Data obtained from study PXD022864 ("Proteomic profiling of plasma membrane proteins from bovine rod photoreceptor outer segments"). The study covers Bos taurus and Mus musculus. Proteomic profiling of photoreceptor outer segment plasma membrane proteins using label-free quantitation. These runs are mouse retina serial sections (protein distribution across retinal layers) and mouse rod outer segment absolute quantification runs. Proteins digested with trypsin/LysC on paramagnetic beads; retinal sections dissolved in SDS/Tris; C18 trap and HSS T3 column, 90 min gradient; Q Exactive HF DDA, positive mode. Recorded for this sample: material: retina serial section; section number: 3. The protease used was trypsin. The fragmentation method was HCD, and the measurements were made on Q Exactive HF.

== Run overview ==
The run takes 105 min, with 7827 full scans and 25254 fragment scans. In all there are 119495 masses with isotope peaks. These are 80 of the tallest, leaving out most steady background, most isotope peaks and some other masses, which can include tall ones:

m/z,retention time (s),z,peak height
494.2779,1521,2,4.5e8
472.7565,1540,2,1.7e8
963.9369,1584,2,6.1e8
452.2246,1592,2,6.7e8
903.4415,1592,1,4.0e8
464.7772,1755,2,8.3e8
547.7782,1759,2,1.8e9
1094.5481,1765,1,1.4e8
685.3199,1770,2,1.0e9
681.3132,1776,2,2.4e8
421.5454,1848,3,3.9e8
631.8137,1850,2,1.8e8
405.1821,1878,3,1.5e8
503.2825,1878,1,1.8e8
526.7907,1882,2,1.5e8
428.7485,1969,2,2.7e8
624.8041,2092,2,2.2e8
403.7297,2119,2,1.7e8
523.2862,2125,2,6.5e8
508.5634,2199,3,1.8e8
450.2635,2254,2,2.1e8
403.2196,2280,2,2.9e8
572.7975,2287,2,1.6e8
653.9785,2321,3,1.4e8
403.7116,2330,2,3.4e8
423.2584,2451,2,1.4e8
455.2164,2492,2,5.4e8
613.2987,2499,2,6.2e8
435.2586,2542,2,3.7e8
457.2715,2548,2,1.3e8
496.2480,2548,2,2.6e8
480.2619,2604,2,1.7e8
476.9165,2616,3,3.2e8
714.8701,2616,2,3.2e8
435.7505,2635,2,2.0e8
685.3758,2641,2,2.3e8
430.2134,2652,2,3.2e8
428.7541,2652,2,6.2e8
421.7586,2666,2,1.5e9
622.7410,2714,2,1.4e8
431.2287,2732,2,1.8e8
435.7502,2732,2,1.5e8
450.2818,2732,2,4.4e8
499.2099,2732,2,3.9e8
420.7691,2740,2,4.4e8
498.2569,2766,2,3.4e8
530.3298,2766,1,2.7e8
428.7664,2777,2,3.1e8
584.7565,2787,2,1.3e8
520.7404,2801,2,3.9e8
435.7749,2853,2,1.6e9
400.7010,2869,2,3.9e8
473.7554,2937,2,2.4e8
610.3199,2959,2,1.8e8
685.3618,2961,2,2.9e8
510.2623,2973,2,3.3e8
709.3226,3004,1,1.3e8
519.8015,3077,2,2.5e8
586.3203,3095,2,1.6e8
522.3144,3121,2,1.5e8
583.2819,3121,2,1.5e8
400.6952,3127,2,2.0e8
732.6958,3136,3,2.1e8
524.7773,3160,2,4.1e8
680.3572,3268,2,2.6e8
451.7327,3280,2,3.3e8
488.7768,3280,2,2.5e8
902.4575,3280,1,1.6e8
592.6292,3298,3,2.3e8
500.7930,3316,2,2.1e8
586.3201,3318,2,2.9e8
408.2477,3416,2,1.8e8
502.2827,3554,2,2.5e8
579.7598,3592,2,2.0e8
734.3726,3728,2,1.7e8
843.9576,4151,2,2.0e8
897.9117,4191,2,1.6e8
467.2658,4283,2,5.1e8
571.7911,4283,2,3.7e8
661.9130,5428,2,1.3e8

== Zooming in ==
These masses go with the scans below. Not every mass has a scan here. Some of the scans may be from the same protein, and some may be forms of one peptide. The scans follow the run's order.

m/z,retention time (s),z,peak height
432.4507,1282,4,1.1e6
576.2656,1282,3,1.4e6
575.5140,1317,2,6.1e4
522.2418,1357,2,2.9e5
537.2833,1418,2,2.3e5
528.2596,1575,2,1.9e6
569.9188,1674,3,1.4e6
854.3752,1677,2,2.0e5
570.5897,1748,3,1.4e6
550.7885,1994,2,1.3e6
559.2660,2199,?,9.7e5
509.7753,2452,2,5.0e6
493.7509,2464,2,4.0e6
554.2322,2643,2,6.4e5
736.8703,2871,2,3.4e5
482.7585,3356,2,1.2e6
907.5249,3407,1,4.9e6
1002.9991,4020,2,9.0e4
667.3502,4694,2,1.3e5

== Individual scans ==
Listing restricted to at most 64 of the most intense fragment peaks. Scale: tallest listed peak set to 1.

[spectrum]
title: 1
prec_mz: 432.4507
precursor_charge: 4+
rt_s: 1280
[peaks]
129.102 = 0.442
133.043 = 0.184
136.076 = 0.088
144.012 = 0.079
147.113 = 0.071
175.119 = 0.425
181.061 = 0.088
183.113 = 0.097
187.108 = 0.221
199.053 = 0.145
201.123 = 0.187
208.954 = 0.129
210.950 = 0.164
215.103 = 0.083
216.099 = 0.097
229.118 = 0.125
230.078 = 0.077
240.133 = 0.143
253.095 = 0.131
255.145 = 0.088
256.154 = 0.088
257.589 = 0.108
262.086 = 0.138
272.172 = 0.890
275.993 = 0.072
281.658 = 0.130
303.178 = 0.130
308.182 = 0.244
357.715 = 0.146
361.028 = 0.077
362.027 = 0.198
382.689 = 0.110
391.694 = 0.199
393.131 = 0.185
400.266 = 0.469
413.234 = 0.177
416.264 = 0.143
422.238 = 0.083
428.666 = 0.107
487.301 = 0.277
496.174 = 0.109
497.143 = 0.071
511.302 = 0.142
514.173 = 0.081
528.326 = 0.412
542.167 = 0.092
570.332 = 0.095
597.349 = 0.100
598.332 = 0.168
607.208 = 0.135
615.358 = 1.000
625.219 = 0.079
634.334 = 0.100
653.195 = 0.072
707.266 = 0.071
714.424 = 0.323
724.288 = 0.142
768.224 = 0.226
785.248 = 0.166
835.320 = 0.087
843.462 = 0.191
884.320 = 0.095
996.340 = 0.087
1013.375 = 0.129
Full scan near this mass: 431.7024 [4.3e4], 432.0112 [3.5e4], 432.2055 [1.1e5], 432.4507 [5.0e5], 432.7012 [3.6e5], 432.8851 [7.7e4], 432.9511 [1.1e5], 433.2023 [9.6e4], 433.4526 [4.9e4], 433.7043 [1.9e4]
Interpretation: C(cam)EDHQDVEVSQKPR
Match confidence: confident, 99%
Annotated peaks: 133.043 is a1+, 175.119 is y1+, 187.108 is internal VS, 201.123 is internal VE-CO, 215.103 is internal DV, 216.099 is internal SQ, 229.118 is internal VE, 253.095 is internal DH, 255.145 is y2-NH3+, 256.154 is y4-NH3++, 262.086 is a2+, 272.172 is y2+, 308.182 is y5++, 357.715 is y6++, 393.131 is b6++, 400.266 is y3+, 413.234 is y7-H2O++, 422.238 is y7++, 511.302 is y4-NH3+, 514.173 is a4+, 528.326 is y4+, 542.167 is b4+, 597.349 is y5-H2O+, 598.332 is y5-NH3+, 615.358 is y5+, 653.195 is b5-NH3+, 714.424 is y6+, 768.224 is b6-NH3+, 785.248 is b6+, 843.462 is y7+, 884.320 is b7+, 996.340 is b8-NH3+, 1013.375 is b8+

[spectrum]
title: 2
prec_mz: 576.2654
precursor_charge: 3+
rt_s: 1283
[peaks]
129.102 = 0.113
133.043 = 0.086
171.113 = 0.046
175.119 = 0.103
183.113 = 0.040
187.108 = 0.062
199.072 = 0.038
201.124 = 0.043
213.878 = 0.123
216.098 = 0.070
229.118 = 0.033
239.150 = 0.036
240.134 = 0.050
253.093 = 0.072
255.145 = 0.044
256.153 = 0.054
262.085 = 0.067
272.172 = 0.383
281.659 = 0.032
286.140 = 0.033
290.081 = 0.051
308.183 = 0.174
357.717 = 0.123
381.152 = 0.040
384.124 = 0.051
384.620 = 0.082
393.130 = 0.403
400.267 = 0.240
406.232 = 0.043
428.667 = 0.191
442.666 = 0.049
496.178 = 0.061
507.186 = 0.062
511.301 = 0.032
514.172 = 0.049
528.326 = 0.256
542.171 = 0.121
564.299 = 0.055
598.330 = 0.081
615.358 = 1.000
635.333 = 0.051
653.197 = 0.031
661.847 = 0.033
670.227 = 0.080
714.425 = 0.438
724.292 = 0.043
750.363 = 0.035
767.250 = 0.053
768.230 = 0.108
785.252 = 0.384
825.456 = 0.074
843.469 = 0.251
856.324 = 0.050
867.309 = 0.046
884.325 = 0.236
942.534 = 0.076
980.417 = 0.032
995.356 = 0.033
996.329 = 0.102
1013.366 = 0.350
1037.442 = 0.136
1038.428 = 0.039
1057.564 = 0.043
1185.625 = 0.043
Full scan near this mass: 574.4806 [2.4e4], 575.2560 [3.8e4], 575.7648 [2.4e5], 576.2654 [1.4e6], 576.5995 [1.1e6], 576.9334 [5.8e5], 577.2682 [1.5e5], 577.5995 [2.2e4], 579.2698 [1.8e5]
Same neutral mass as scan 1, in a different charge state and at about the same time. Recurring here: that scan's y2+, y3+, y4+, y5+, y5++, y6+, y6++ and y7+.
Interpretation: C(cam)EDHQDVEVSQKPR
Match confidence: confident, 99%
Annotated peaks: 133.043 is a1+, 175.119 is y1+, 187.108 is internal VS, 201.124 is internal VE-CO, 216.098 is internal SQ, 229.118 is internal VE, 253.093 is internal DH, 255.145 is y2-NH3+, 256.153 is y4-NH3++, 262.085 is a2+, 272.172 is y2+, 290.081 is b2+, 308.183 is y5++, 357.717 is y6++, 381.152 is internal DHQ, 384.124 is b6-H2O++, 384.620 is b6-NH3++, 393.130 is b6++, 400.267 is y3+, 442.666 is b7++, 496.178 is internal DHQD, 507.186 is b8++, 511.301 is y4-NH3+, 514.172 is a4+, 528.326 is y4+, 542.171 is b4+, 598.330 is y5-NH3+, 615.358 is y5+, 653.197 is b5-NH3+, 661.847 is y11++, 670.227 is b5+, 714.425 is y6+, 767.250 is b6-H2O+, 768.230 is b6-NH3+, 785.252 is b6+, 825.456 is y7-H2O+, 843.469 is y7+, 856.324 is a7+, 884.325 is b7+, 942.534 is y8+, 995.356 is b8-H2O+, 996.329 is b8-NH3+, 1013.366 is b8+, 1057.564 is y9+, 1185.625 is y10+

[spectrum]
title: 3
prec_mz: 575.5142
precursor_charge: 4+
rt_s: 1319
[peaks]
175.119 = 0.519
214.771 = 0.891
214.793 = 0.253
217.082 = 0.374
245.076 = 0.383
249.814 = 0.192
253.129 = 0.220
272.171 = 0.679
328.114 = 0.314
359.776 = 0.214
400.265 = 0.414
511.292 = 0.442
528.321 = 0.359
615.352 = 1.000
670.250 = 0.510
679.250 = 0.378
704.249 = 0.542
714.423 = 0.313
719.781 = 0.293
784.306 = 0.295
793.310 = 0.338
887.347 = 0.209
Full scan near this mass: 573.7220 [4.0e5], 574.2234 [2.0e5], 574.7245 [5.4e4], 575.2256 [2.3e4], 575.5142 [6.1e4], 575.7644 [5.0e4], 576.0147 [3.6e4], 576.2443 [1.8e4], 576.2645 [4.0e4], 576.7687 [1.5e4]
Against scan 2, the neutral mass is about 572.25 Da heavier. Recurring here: scan 2's y1+, y2+, y3+, y4+, y5+ and y6+. Shifted by that mass, divided by the ion's charge: that scan's b6++ to 679.250 (b11++ here), b8++ to 793.310 (b13++ here).
Interpretation: EETGRC(cam)EDHQDVEVSQKPR
Match confidence: probable, 90%
Annotated peaks: 175.119 is y1+, 217.082 is internal ED-CO, 245.076 is internal ED, 272.171 is y2+, 400.265 is y3+, 511.292 is y4-NH3+, 528.321 is y4+, 615.352 is y5+, 670.250 is b11-H2O++, 679.250 is b11++, 714.423 is y6+, 719.781 is b12-H2O++, 784.306 is b13-H2O++, 793.310 is b13++

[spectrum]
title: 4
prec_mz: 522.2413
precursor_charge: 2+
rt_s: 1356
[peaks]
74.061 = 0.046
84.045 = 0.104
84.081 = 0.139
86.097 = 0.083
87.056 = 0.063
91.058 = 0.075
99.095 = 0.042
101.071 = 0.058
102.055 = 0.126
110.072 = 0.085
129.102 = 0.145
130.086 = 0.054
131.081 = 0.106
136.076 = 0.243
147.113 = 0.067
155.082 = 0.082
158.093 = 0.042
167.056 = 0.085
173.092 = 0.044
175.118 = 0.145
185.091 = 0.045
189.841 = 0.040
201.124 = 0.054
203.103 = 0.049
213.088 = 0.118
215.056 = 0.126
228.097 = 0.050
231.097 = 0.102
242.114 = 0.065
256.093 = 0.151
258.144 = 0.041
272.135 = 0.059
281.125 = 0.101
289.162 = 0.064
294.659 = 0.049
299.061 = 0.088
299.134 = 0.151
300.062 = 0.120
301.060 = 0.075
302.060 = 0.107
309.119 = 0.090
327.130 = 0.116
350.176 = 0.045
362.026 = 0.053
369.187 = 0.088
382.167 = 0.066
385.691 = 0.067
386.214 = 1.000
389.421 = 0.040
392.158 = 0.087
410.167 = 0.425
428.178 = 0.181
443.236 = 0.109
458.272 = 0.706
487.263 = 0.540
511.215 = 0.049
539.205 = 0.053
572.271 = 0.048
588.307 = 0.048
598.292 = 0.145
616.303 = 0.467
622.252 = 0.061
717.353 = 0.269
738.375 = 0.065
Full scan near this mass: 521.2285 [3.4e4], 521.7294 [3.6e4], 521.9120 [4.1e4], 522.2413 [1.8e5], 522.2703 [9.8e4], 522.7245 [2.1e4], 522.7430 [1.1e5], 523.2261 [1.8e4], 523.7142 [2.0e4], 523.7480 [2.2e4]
Interpretation: (pyro)-QGSATETPGGR
Match confidence: confident, 99%
Annotated peaks: 74.061 is Imm-T, 84.045 is a1+, 101.071 is Imm-Q, 102.055 is Imm-E, 155.082 is internal PG, 158.093 is y1-NH3+, 173.092 is internal AT, 175.118 is y1+, 203.103 is internal TE-CO, 213.088 is internal TE-H2O, 228.097 is a3+, 231.097 is internal TE, 256.093 is b3+, 272.135 is y3-NH3+, 289.162 is y3+, 299.134 is a4+, 309.119 is b4-H2O+, 327.130 is b4+, 350.176 is y7-H2O++, 369.187 is y4-NH3+, 385.691 is y8-H2O++, 386.214 is y4+, 410.167 is b5-H2O+, 428.178 is b5+, 487.263 is y5+, 539.205 is b6-H2O+, 598.292 is y6-H2O+, 616.303 is y6+, 717.353 is y7+

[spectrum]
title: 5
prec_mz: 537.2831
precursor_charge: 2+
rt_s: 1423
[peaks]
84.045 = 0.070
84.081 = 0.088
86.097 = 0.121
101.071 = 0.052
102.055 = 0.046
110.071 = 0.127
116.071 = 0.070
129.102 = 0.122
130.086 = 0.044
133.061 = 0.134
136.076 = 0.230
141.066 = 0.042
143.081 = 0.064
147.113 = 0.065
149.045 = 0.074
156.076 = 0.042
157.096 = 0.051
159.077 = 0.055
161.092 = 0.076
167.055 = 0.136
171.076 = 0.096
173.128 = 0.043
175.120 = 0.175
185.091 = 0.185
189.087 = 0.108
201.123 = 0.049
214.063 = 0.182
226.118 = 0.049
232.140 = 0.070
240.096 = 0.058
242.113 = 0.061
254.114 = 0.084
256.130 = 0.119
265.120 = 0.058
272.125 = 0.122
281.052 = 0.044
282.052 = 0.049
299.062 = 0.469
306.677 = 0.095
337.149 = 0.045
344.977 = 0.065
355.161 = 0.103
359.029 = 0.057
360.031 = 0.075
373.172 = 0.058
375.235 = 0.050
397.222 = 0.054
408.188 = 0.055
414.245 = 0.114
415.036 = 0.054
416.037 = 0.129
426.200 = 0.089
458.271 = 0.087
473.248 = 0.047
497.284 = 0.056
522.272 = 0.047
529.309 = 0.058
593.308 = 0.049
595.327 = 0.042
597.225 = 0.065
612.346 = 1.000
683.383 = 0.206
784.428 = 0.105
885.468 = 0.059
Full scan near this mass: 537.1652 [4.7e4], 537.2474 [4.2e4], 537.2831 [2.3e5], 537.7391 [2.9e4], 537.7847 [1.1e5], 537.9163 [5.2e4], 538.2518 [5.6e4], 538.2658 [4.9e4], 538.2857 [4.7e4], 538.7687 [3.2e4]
Interpretation: STTTAPTPAAR
Match confidence: confident, 99%
Annotated peaks: 161.092 is a2+, 171.076 is b2-H2O+, 175.120 is y1+, 189.087 is b2+, 272.125 is b3-H2O+, 306.677 is y6++, 373.172 is b4-H2O+, 397.222 is y4-NH3+, 414.245 is y4+, 497.284 is y5-H2O+, 612.346 is y6+, 683.383 is y7+, 784.428 is y8+

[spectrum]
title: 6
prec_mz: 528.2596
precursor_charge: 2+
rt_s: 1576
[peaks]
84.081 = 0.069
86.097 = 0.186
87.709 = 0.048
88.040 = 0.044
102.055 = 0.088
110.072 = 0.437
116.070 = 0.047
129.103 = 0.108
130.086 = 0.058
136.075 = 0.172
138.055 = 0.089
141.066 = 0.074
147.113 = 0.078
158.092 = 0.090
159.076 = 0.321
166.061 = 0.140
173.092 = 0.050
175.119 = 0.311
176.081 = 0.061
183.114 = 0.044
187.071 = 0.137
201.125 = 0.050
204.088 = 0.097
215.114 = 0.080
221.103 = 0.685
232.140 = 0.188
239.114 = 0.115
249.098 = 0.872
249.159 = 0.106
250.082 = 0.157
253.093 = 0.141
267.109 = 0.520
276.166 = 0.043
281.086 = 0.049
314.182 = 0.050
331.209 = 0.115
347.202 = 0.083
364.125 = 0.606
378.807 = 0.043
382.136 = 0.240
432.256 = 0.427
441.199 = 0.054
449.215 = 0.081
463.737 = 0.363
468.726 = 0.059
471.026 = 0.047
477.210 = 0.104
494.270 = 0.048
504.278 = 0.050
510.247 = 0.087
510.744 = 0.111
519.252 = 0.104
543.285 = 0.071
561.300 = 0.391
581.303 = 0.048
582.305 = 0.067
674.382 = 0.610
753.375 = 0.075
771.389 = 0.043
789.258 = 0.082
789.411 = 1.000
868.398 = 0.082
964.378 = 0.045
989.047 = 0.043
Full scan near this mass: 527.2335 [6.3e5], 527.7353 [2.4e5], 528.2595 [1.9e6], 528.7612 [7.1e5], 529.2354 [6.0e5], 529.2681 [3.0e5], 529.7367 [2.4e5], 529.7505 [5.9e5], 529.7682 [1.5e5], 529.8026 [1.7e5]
Interpretation: EHDLETVGR
Match confidence: confident, 99%
Annotated peaks: 86.097 is Imm-L/I, 88.040 is Imm-D, 102.055 is a1+, 110.072 is Imm-H, 158.092 is y1-NH3+, 175.119 is y1+, 183.114 is internal TV-H2O, 201.125 is internal TV, 215.114 is y2-NH3+, 232.140 is y2+, 239.114 is a2+, 249.098 is b2-H2O+, 253.093 is internal HD, 267.109 is b2+, 314.182 is y3-NH3+, 331.209 is y3+, 364.125 is b3-H2O+, 382.136 is b3+, 432.256 is y4+, 441.199 is b8++, 463.737 is y8++, 477.210 is b4-H2O+, 519.252 is precursor-H2O++, 543.285 is y5-H2O+, 561.300 is y5+, 674.382 is y6+, 789.411 is y7+

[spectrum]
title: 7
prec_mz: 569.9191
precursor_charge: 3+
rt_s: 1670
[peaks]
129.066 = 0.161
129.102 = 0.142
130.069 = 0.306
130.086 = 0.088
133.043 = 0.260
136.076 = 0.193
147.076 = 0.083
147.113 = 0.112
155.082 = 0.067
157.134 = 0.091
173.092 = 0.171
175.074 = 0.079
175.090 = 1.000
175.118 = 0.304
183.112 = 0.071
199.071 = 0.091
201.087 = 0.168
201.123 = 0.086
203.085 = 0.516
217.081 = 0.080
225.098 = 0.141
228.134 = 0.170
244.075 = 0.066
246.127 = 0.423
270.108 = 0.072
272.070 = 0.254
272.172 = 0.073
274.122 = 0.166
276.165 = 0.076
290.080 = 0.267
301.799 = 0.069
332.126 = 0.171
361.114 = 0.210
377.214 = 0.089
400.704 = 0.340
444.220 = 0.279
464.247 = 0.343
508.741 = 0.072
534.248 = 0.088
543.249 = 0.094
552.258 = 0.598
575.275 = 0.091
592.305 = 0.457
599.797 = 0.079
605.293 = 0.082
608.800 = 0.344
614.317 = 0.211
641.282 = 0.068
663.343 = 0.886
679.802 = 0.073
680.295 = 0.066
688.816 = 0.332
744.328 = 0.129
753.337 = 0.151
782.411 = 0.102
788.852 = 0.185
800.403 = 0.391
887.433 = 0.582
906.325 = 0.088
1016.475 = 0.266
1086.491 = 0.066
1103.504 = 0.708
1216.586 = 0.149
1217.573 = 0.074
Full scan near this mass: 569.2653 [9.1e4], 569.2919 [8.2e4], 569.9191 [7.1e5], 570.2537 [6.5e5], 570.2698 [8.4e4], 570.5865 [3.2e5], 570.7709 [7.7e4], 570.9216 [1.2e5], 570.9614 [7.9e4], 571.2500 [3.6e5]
Interpretation: MAEC(cam)LSESHAQSTTR
Match confidence: confident, 99%
Annotated peaks: 133.043 is Imm-C(cam), 173.092 is internal AE-CO, 175.090 is a2+, 175.118 is y1+, 183.112 is internal LS-H2O, 199.071 is internal SE-H2O, 201.087 is internal AE, 201.123 is internal LS, 203.085 is b2+, 217.081 is internal SE, 225.098 is internal SH, 246.127 is internal C(cam)L-CO, 272.070 is internal EC(cam)-H2O, 274.122 is internal C(cam)L, 276.165 is y2+, 290.080 is internal EC(cam), 332.126 is b3+, 377.214 is y3+, 400.704 is y7++, 444.220 is y8++, 464.247 is y4+, 508.741 is y9++, 543.249 is y10-H2O++, 552.258 is y10++, 575.275 is y5-NH3+, 592.305 is y5+, 599.797 is y11-H2O++, 608.800 is y11++, 663.343 is y6+, 680.295 is y12-NH3++, 688.816 is y12++, 744.328 is y13-H2O++, 753.337 is y13++, 788.852 is y14++, 800.403 is y7+, 887.433 is y8+, 1016.475 is y9+, 1086.491 is y10-NH3+, 1103.504 is y10+, 1216.586 is y11+

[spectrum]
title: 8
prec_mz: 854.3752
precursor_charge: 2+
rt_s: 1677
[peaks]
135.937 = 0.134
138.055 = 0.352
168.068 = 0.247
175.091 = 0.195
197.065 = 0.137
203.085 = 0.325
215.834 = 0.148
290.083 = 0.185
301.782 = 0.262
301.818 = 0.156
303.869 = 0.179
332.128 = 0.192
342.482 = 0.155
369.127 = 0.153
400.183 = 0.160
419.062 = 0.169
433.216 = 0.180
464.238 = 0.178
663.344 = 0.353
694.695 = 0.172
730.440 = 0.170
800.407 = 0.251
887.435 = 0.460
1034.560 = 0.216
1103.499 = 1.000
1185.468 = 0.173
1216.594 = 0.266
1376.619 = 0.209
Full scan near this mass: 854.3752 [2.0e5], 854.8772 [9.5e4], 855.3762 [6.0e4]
The same neutral mass as scan 7, at another charge and at about the same time. Shared peaks include scan 7's b2+, b3+, y6+, y7+, y8+, y10+ and y11+.
Interpretation: MAEC(cam)LSESHAQSTTR
Match confidence: confident, 99%
Annotated peaks: 175.091 is a2+, 203.085 is b2+, 290.083 is internal EC(cam), 332.128 is b3+, 663.344 is y6+, 800.407 is y7+, 887.435 is y8+, 1103.499 is y10+, 1216.594 is y11+, 1376.619 is y12+

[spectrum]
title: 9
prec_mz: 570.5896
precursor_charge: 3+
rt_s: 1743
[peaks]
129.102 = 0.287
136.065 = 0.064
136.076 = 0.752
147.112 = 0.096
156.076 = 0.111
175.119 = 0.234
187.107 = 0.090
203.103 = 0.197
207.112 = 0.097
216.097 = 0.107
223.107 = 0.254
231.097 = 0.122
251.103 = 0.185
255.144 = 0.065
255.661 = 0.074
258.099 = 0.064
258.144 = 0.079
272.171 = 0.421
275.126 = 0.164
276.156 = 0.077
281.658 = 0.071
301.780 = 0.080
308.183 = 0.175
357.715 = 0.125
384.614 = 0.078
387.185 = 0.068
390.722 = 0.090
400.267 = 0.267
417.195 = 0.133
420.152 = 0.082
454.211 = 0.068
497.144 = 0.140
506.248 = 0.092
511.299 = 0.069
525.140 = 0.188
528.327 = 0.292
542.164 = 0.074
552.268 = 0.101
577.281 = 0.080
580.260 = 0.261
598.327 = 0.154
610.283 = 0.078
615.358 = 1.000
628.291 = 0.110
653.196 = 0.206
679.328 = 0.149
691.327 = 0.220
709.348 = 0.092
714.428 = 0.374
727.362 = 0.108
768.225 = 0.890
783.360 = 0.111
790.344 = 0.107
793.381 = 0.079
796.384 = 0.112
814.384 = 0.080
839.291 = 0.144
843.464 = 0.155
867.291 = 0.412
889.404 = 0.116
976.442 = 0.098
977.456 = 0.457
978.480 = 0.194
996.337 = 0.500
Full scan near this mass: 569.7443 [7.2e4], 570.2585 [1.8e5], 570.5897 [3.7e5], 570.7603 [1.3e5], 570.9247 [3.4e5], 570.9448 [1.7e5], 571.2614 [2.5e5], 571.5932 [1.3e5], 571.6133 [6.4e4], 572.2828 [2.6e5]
Compared with scan 1, this peptide measures about 17.03 Da lighter. Recurring here: that scan's y2+, y3+, y4+, y5+, y5++, y6+, y6++ and y7+. Shifted by that mass, divided by the ion's charge: that scan's b4+ to 525.140, b6+ to 768.225, b6++ to 384.614, b7+ to 867.291, b8+ to 996.337.
Interpretation: C(pyrocam)EDHQDVEVSQKPR
Match confidence: likely, 70%
Annotated peaks: 175.119 is y1+, 187.107 is internal VS, 216.097 is internal SQ, 255.144 is y2-NH3+, 272.171 is y2+, 308.183 is y5++, 357.715 is y6++, 384.614 is b6++, 400.267 is y3+, 497.144 is a4+, 511.299 is y4-NH3+, 525.140 is b4+, 528.327 is y4+, 598.327 is y5-NH3+, 615.358 is y5+, 653.196 is b5+, 714.428 is y6+, 768.225 is b6+, 843.464 is y7+, 867.291 is b7+, 996.337 is b8+

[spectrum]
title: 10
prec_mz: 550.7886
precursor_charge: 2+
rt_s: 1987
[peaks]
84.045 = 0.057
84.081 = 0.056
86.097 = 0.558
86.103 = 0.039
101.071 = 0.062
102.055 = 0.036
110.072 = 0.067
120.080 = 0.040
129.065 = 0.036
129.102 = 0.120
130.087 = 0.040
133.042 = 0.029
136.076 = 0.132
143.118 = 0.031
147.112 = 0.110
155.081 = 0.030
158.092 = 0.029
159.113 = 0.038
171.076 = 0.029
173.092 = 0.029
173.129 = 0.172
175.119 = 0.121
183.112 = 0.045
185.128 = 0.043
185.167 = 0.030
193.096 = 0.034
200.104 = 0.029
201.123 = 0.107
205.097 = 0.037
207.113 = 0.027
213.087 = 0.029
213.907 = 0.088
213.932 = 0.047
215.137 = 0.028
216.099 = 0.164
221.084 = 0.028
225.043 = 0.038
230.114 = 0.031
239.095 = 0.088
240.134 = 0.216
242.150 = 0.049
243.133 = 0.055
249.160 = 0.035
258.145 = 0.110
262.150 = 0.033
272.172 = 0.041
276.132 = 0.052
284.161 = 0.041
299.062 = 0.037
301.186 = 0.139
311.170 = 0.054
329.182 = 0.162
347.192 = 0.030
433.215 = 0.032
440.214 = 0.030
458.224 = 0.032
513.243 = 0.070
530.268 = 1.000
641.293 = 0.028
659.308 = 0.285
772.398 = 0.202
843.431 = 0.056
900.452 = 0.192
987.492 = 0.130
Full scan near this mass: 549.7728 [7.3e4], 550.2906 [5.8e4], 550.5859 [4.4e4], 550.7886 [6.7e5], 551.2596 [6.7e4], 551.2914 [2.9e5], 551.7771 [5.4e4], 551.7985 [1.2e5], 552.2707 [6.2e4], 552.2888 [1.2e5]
Interpretation: LSGALEPGNSR
Match confidence: confident, 99%
Annotated peaks: 84.045 is Imm-E-H2O, 86.097 is Imm-L/I, 101.071 is internal GA-CO, 102.055 is Imm-E, 129.065 is internal GA, 155.081 is internal PG, 158.092 is y1-NH3+, 173.129 is a2+, 175.119 is y1+, 183.112 is b2-H2O+, 185.128 is internal AL, 201.123 is b2+, 215.137 is internal LE-CO, 216.099 is internal SGA, 240.134 is b3-H2O+, 242.150 is internal GAL, 243.133 is internal LE, 258.145 is b3+, 262.150 is y2+, 301.186 is a4+, 311.170 is b4-H2O+, 329.182 is b4+, 433.215 is y4+, 513.243 is y5-NH3+, 530.268 is y5+, 659.308 is y6+, 772.398 is y7+, 843.431 is y8+, 900.452 is y9+, 987.492 is y10+

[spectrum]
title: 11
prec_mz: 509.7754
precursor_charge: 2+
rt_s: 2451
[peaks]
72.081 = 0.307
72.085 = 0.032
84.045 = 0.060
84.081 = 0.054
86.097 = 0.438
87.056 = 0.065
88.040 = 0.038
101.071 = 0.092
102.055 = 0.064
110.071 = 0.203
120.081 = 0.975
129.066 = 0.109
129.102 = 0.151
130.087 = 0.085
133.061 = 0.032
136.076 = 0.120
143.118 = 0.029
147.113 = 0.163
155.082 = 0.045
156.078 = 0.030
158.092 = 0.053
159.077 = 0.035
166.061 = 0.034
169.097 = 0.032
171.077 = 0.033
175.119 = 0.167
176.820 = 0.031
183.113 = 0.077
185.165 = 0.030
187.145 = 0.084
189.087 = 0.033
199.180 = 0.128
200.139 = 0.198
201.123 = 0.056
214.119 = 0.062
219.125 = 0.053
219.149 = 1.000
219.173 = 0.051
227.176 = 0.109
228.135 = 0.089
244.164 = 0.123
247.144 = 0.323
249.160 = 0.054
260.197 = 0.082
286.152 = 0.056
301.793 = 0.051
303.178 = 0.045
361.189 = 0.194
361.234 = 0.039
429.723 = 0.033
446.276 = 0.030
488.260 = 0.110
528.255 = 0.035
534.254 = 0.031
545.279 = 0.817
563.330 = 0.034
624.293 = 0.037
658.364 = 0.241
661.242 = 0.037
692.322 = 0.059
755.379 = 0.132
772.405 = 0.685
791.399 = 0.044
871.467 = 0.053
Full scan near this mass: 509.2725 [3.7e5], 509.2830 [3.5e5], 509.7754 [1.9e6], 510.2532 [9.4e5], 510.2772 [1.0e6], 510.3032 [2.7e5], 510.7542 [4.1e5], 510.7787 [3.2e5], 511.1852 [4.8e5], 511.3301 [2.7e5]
Interpretation: FVNLGGQGAR
Match confidence: confident, 99%
Annotated peaks: 72.081 is Imm-V, 84.045 is Imm-Q-NH3, 86.097 is Imm-L/I, 87.056 is Imm-N, 101.071 is Imm-Q, 120.081 is Imm-F, 129.066 is internal GA, 158.092 is y1-NH3+, 175.119 is y1+, 200.139 is internal NL-CO, 214.119 is internal VN, 219.149 is a2+, 228.135 is internal NL, 247.144 is b2+, 286.152 is y3-NH3+, 303.178 is y3+, 361.189 is b3+, 488.260 is y5+, 528.255 is y6-NH3+, 545.279 is y6+, 658.364 is y7+, 755.379 is b8-H2O+, 772.405 is y8+, 871.467 is y9+

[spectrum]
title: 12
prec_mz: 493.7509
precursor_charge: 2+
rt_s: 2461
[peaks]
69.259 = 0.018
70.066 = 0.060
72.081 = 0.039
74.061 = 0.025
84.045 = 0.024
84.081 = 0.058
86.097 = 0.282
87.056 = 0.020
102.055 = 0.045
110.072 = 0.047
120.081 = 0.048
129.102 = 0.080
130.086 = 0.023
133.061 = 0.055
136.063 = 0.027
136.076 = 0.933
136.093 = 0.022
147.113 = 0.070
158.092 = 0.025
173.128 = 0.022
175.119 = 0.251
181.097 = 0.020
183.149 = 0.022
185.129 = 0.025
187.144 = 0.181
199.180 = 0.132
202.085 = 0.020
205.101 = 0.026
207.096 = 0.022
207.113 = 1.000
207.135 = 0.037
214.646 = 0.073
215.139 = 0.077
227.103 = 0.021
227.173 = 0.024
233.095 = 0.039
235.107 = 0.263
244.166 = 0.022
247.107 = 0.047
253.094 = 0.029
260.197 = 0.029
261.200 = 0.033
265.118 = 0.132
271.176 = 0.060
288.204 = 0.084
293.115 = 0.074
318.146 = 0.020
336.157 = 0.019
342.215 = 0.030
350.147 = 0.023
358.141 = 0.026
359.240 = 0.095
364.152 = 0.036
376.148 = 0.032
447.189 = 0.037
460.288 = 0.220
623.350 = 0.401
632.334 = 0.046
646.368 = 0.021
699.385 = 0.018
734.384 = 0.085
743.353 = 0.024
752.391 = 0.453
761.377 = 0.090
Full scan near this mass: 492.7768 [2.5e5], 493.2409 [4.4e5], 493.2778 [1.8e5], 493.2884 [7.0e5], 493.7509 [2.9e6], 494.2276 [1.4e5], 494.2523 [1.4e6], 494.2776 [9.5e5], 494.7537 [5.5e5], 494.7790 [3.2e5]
Interpretation: AYEYTAIR
Match confidence: confident, 99%
Annotated peaks: 74.061 is Imm-T, 84.045 is Imm-E-H2O, 86.097 is Imm-L/I, 102.055 is Imm-E, 136.076 is Imm-Y, 158.092 is y1-NH3+, 175.119 is y1+, 185.129 is internal AI, 207.113 is a2+, 235.107 is b2+, 247.107 is internal YT-H2O, 265.118 is internal YT, 271.176 is y2-NH3+, 288.204 is y2+, 293.115 is internal YE, 336.157 is a3+, 342.215 is y3-NH3+, 359.240 is y3+, 364.152 is b3+, 460.288 is y4+, 623.350 is y5+, 734.384 is y6-H2O+, 752.391 is y6+

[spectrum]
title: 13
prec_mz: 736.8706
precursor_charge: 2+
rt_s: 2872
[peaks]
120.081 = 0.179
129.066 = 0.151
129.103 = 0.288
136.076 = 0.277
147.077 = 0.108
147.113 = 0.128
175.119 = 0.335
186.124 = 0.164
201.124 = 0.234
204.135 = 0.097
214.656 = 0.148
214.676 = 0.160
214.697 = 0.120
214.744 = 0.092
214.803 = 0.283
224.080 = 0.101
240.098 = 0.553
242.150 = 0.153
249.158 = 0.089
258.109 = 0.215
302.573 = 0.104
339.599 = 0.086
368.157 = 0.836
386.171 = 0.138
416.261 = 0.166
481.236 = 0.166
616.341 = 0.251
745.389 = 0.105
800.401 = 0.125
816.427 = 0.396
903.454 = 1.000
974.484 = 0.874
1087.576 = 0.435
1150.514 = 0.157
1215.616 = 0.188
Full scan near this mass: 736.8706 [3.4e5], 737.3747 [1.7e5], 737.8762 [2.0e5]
Interpretation: EQQLASAEAELQR
Match confidence: confident, 99%
Annotated peaks: 175.119 is y1+, 240.098 is b2-H2O+, 242.150 is internal QL, 258.109 is b2+, 368.157 is b3-H2O+, 386.171 is b3+, 416.261 is y3+, 481.236 is b4-H2O+, 616.341 is y5+, 745.389 is y6+, 816.427 is y7+, 903.454 is y8+, 974.484 is y9+, 1087.576 is y10+, 1215.616 is y11+

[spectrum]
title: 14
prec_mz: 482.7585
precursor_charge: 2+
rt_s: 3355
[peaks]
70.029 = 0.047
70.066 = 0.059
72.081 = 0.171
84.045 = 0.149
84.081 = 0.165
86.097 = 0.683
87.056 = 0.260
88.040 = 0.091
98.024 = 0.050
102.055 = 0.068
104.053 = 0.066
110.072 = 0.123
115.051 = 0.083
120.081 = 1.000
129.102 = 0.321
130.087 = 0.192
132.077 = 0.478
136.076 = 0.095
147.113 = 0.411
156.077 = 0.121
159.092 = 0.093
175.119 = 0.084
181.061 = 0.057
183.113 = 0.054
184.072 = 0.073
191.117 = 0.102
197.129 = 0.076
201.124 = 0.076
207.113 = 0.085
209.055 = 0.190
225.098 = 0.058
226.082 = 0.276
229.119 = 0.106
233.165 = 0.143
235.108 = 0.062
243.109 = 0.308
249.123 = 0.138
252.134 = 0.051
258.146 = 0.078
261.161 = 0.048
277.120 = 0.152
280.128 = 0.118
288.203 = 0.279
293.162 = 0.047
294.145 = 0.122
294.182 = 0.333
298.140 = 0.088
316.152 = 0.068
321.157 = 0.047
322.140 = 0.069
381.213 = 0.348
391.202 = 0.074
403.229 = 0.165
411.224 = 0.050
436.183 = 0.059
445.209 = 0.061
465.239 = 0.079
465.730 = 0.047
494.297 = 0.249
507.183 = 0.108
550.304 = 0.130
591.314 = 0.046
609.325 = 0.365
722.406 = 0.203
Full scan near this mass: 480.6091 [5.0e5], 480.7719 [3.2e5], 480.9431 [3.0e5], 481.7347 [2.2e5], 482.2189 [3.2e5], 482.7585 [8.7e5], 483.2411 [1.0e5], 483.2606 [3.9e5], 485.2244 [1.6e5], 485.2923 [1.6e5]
Interpretation: NQIDLSFK
Match confidence: confident, 99%
Annotated peaks: 84.045 is Imm-Q-NH3, 84.081 is Imm-K-NH3, 86.097 is Imm-L/I, 87.056 is a1+, 88.040 is Imm-D, 120.081 is Imm-F, 129.102 is y1-H2O+, 130.087 is y1-NH3+, 147.113 is y1+, 183.113 is internal LS-H2O, 201.124 is internal LS, 207.113 is internal SF-CO, 225.098 is b2-H2O+, 226.082 is b2-NH3+, 229.119 is internal ID, 235.108 is internal SF, 243.109 is b2+, 294.182 is y2+, 298.140 is internal DLS-H2O, 316.152 is internal DLS, 381.213 is y3+, 494.297 is y4+, 591.314 is y5-H2O+, 609.325 is y5+, 722.406 is y6+

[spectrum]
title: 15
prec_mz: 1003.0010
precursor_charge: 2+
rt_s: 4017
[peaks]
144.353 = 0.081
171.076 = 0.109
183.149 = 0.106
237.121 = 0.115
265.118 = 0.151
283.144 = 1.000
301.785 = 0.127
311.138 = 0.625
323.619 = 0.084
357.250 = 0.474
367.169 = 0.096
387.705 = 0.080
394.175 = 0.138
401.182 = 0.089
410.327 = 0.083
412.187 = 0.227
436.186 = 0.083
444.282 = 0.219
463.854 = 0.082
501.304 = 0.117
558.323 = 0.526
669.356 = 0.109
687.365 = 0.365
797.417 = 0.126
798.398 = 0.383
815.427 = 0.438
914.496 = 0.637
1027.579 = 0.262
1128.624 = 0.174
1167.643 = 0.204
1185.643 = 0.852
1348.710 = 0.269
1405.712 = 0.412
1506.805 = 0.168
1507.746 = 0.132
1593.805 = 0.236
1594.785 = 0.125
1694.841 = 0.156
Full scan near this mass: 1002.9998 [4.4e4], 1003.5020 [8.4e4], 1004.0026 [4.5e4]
Interpretation: FYTSTGYGTLVQEGGSPIK
Match confidence: confident, 99%
Annotated peaks: 237.121 is internal YT-CO, 265.118 is internal YT, 283.144 is a2+, 311.138 is b2+, 357.250 is y3+, 394.175 is b3-H2O+, 412.187 is b3+, 444.282 is y4+, 501.304 is y5+, 558.323 is y6+, 669.356 is y7-H2O+, 687.365 is y7+, 797.417 is y16++, 798.398 is y8-NH3+, 815.427 is y8+, 914.496 is y9+, 1027.579 is y10+, 1128.624 is y11+, 1167.643 is y12-H2O+, 1185.643 is y12+, 1348.710 is y13+, 1593.805 is y16+, 1694.841 is y17+

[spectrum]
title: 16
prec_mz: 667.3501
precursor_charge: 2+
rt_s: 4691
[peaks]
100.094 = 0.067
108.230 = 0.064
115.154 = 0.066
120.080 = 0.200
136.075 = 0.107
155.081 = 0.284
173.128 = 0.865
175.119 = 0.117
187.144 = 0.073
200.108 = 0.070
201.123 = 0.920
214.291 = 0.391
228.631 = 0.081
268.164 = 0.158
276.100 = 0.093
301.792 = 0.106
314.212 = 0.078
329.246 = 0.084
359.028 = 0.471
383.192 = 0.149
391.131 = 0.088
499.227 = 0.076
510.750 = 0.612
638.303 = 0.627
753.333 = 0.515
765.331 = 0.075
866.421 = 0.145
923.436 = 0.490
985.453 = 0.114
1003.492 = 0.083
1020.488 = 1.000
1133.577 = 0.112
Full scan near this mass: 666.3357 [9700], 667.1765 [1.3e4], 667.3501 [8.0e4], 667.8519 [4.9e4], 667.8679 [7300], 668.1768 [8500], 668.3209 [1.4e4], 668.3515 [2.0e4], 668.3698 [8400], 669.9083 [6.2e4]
Interpretation: TVLPGIDGFQMR
Match confidence: confident, 99%
Annotated peaks: 120.080 is Imm-F, 155.081 is internal PG, 173.128 is a2+, 175.119 is y1+, 201.123 is b2+, 268.164 is internal LPG, 314.212 is b3+, 383.192 is internal PGID, 510.750 is y9++, 638.303 is y5+, 753.333 is y6+, 866.421 is y7+, 923.436 is y8+, 1020.488 is y9+, 1133.577 is y10+

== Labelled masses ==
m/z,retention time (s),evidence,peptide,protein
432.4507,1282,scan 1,C(cam)EDHQDVEVSQKPR,Lbhd1
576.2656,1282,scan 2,C(cam)EDHQDVEVSQKPR,Lbhd1
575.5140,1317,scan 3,EETGRC(cam)EDHQDVEVSQKPR,Lbhd1
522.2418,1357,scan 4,(pyro)-QGSATETPGGR,Lbhd1
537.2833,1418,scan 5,STTTAPTPAAR,Huwe1
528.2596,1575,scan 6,EHDLETVGR,Kcnv2
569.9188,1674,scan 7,MAEC(cam)LSESHAQSTTR,Kcnv2
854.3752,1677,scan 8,MAEC(cam)LSESHAQSTTR,Kcnv2
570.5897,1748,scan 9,C(pyrocam)EDHQDVEVSQKPR (uncertain),"Lbhd1, if the peptide is right"
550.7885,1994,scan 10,LSGALEPGNSR,Kcnj14
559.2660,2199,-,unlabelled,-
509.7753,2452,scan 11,FVNLGGQGAR,Kcnj14
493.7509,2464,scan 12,AYEYTAIR,Kcnv2
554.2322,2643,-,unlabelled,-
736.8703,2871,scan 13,EQQLASAEAELQR,Cep120
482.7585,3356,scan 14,NQIDLSFK,Glmn
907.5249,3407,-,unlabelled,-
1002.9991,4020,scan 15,FYTSTGYGTLVQEGGSPIK,Oxct1
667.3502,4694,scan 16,TVLPGIDGFQMR,Pitpnm3

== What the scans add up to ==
- Scans 1, 2, 3 and 4: 3 peptides of LBH domain containing 1 (Lbhd1, A0A087WPA0). These scans cover residues 38-56 and 190-200 of its 259 residues. Scan 9 may belong here too.
- Scans 6, 7, 8 and 12: 3 peptides of Potassium voltage-gated channel subfamily V member 2 (Kcnv2, Q8CFS6). These scans cover residues 377-385, 522-529 and 545-559 of its 562 residues.
- Scans 10 and 11: 2 peptides of ATP-sensitive inward rectifier potassium channel 14 (Kcnj14, Q8JZN3). These scans cover residues 10-20 and 61-70 of its 434 residues.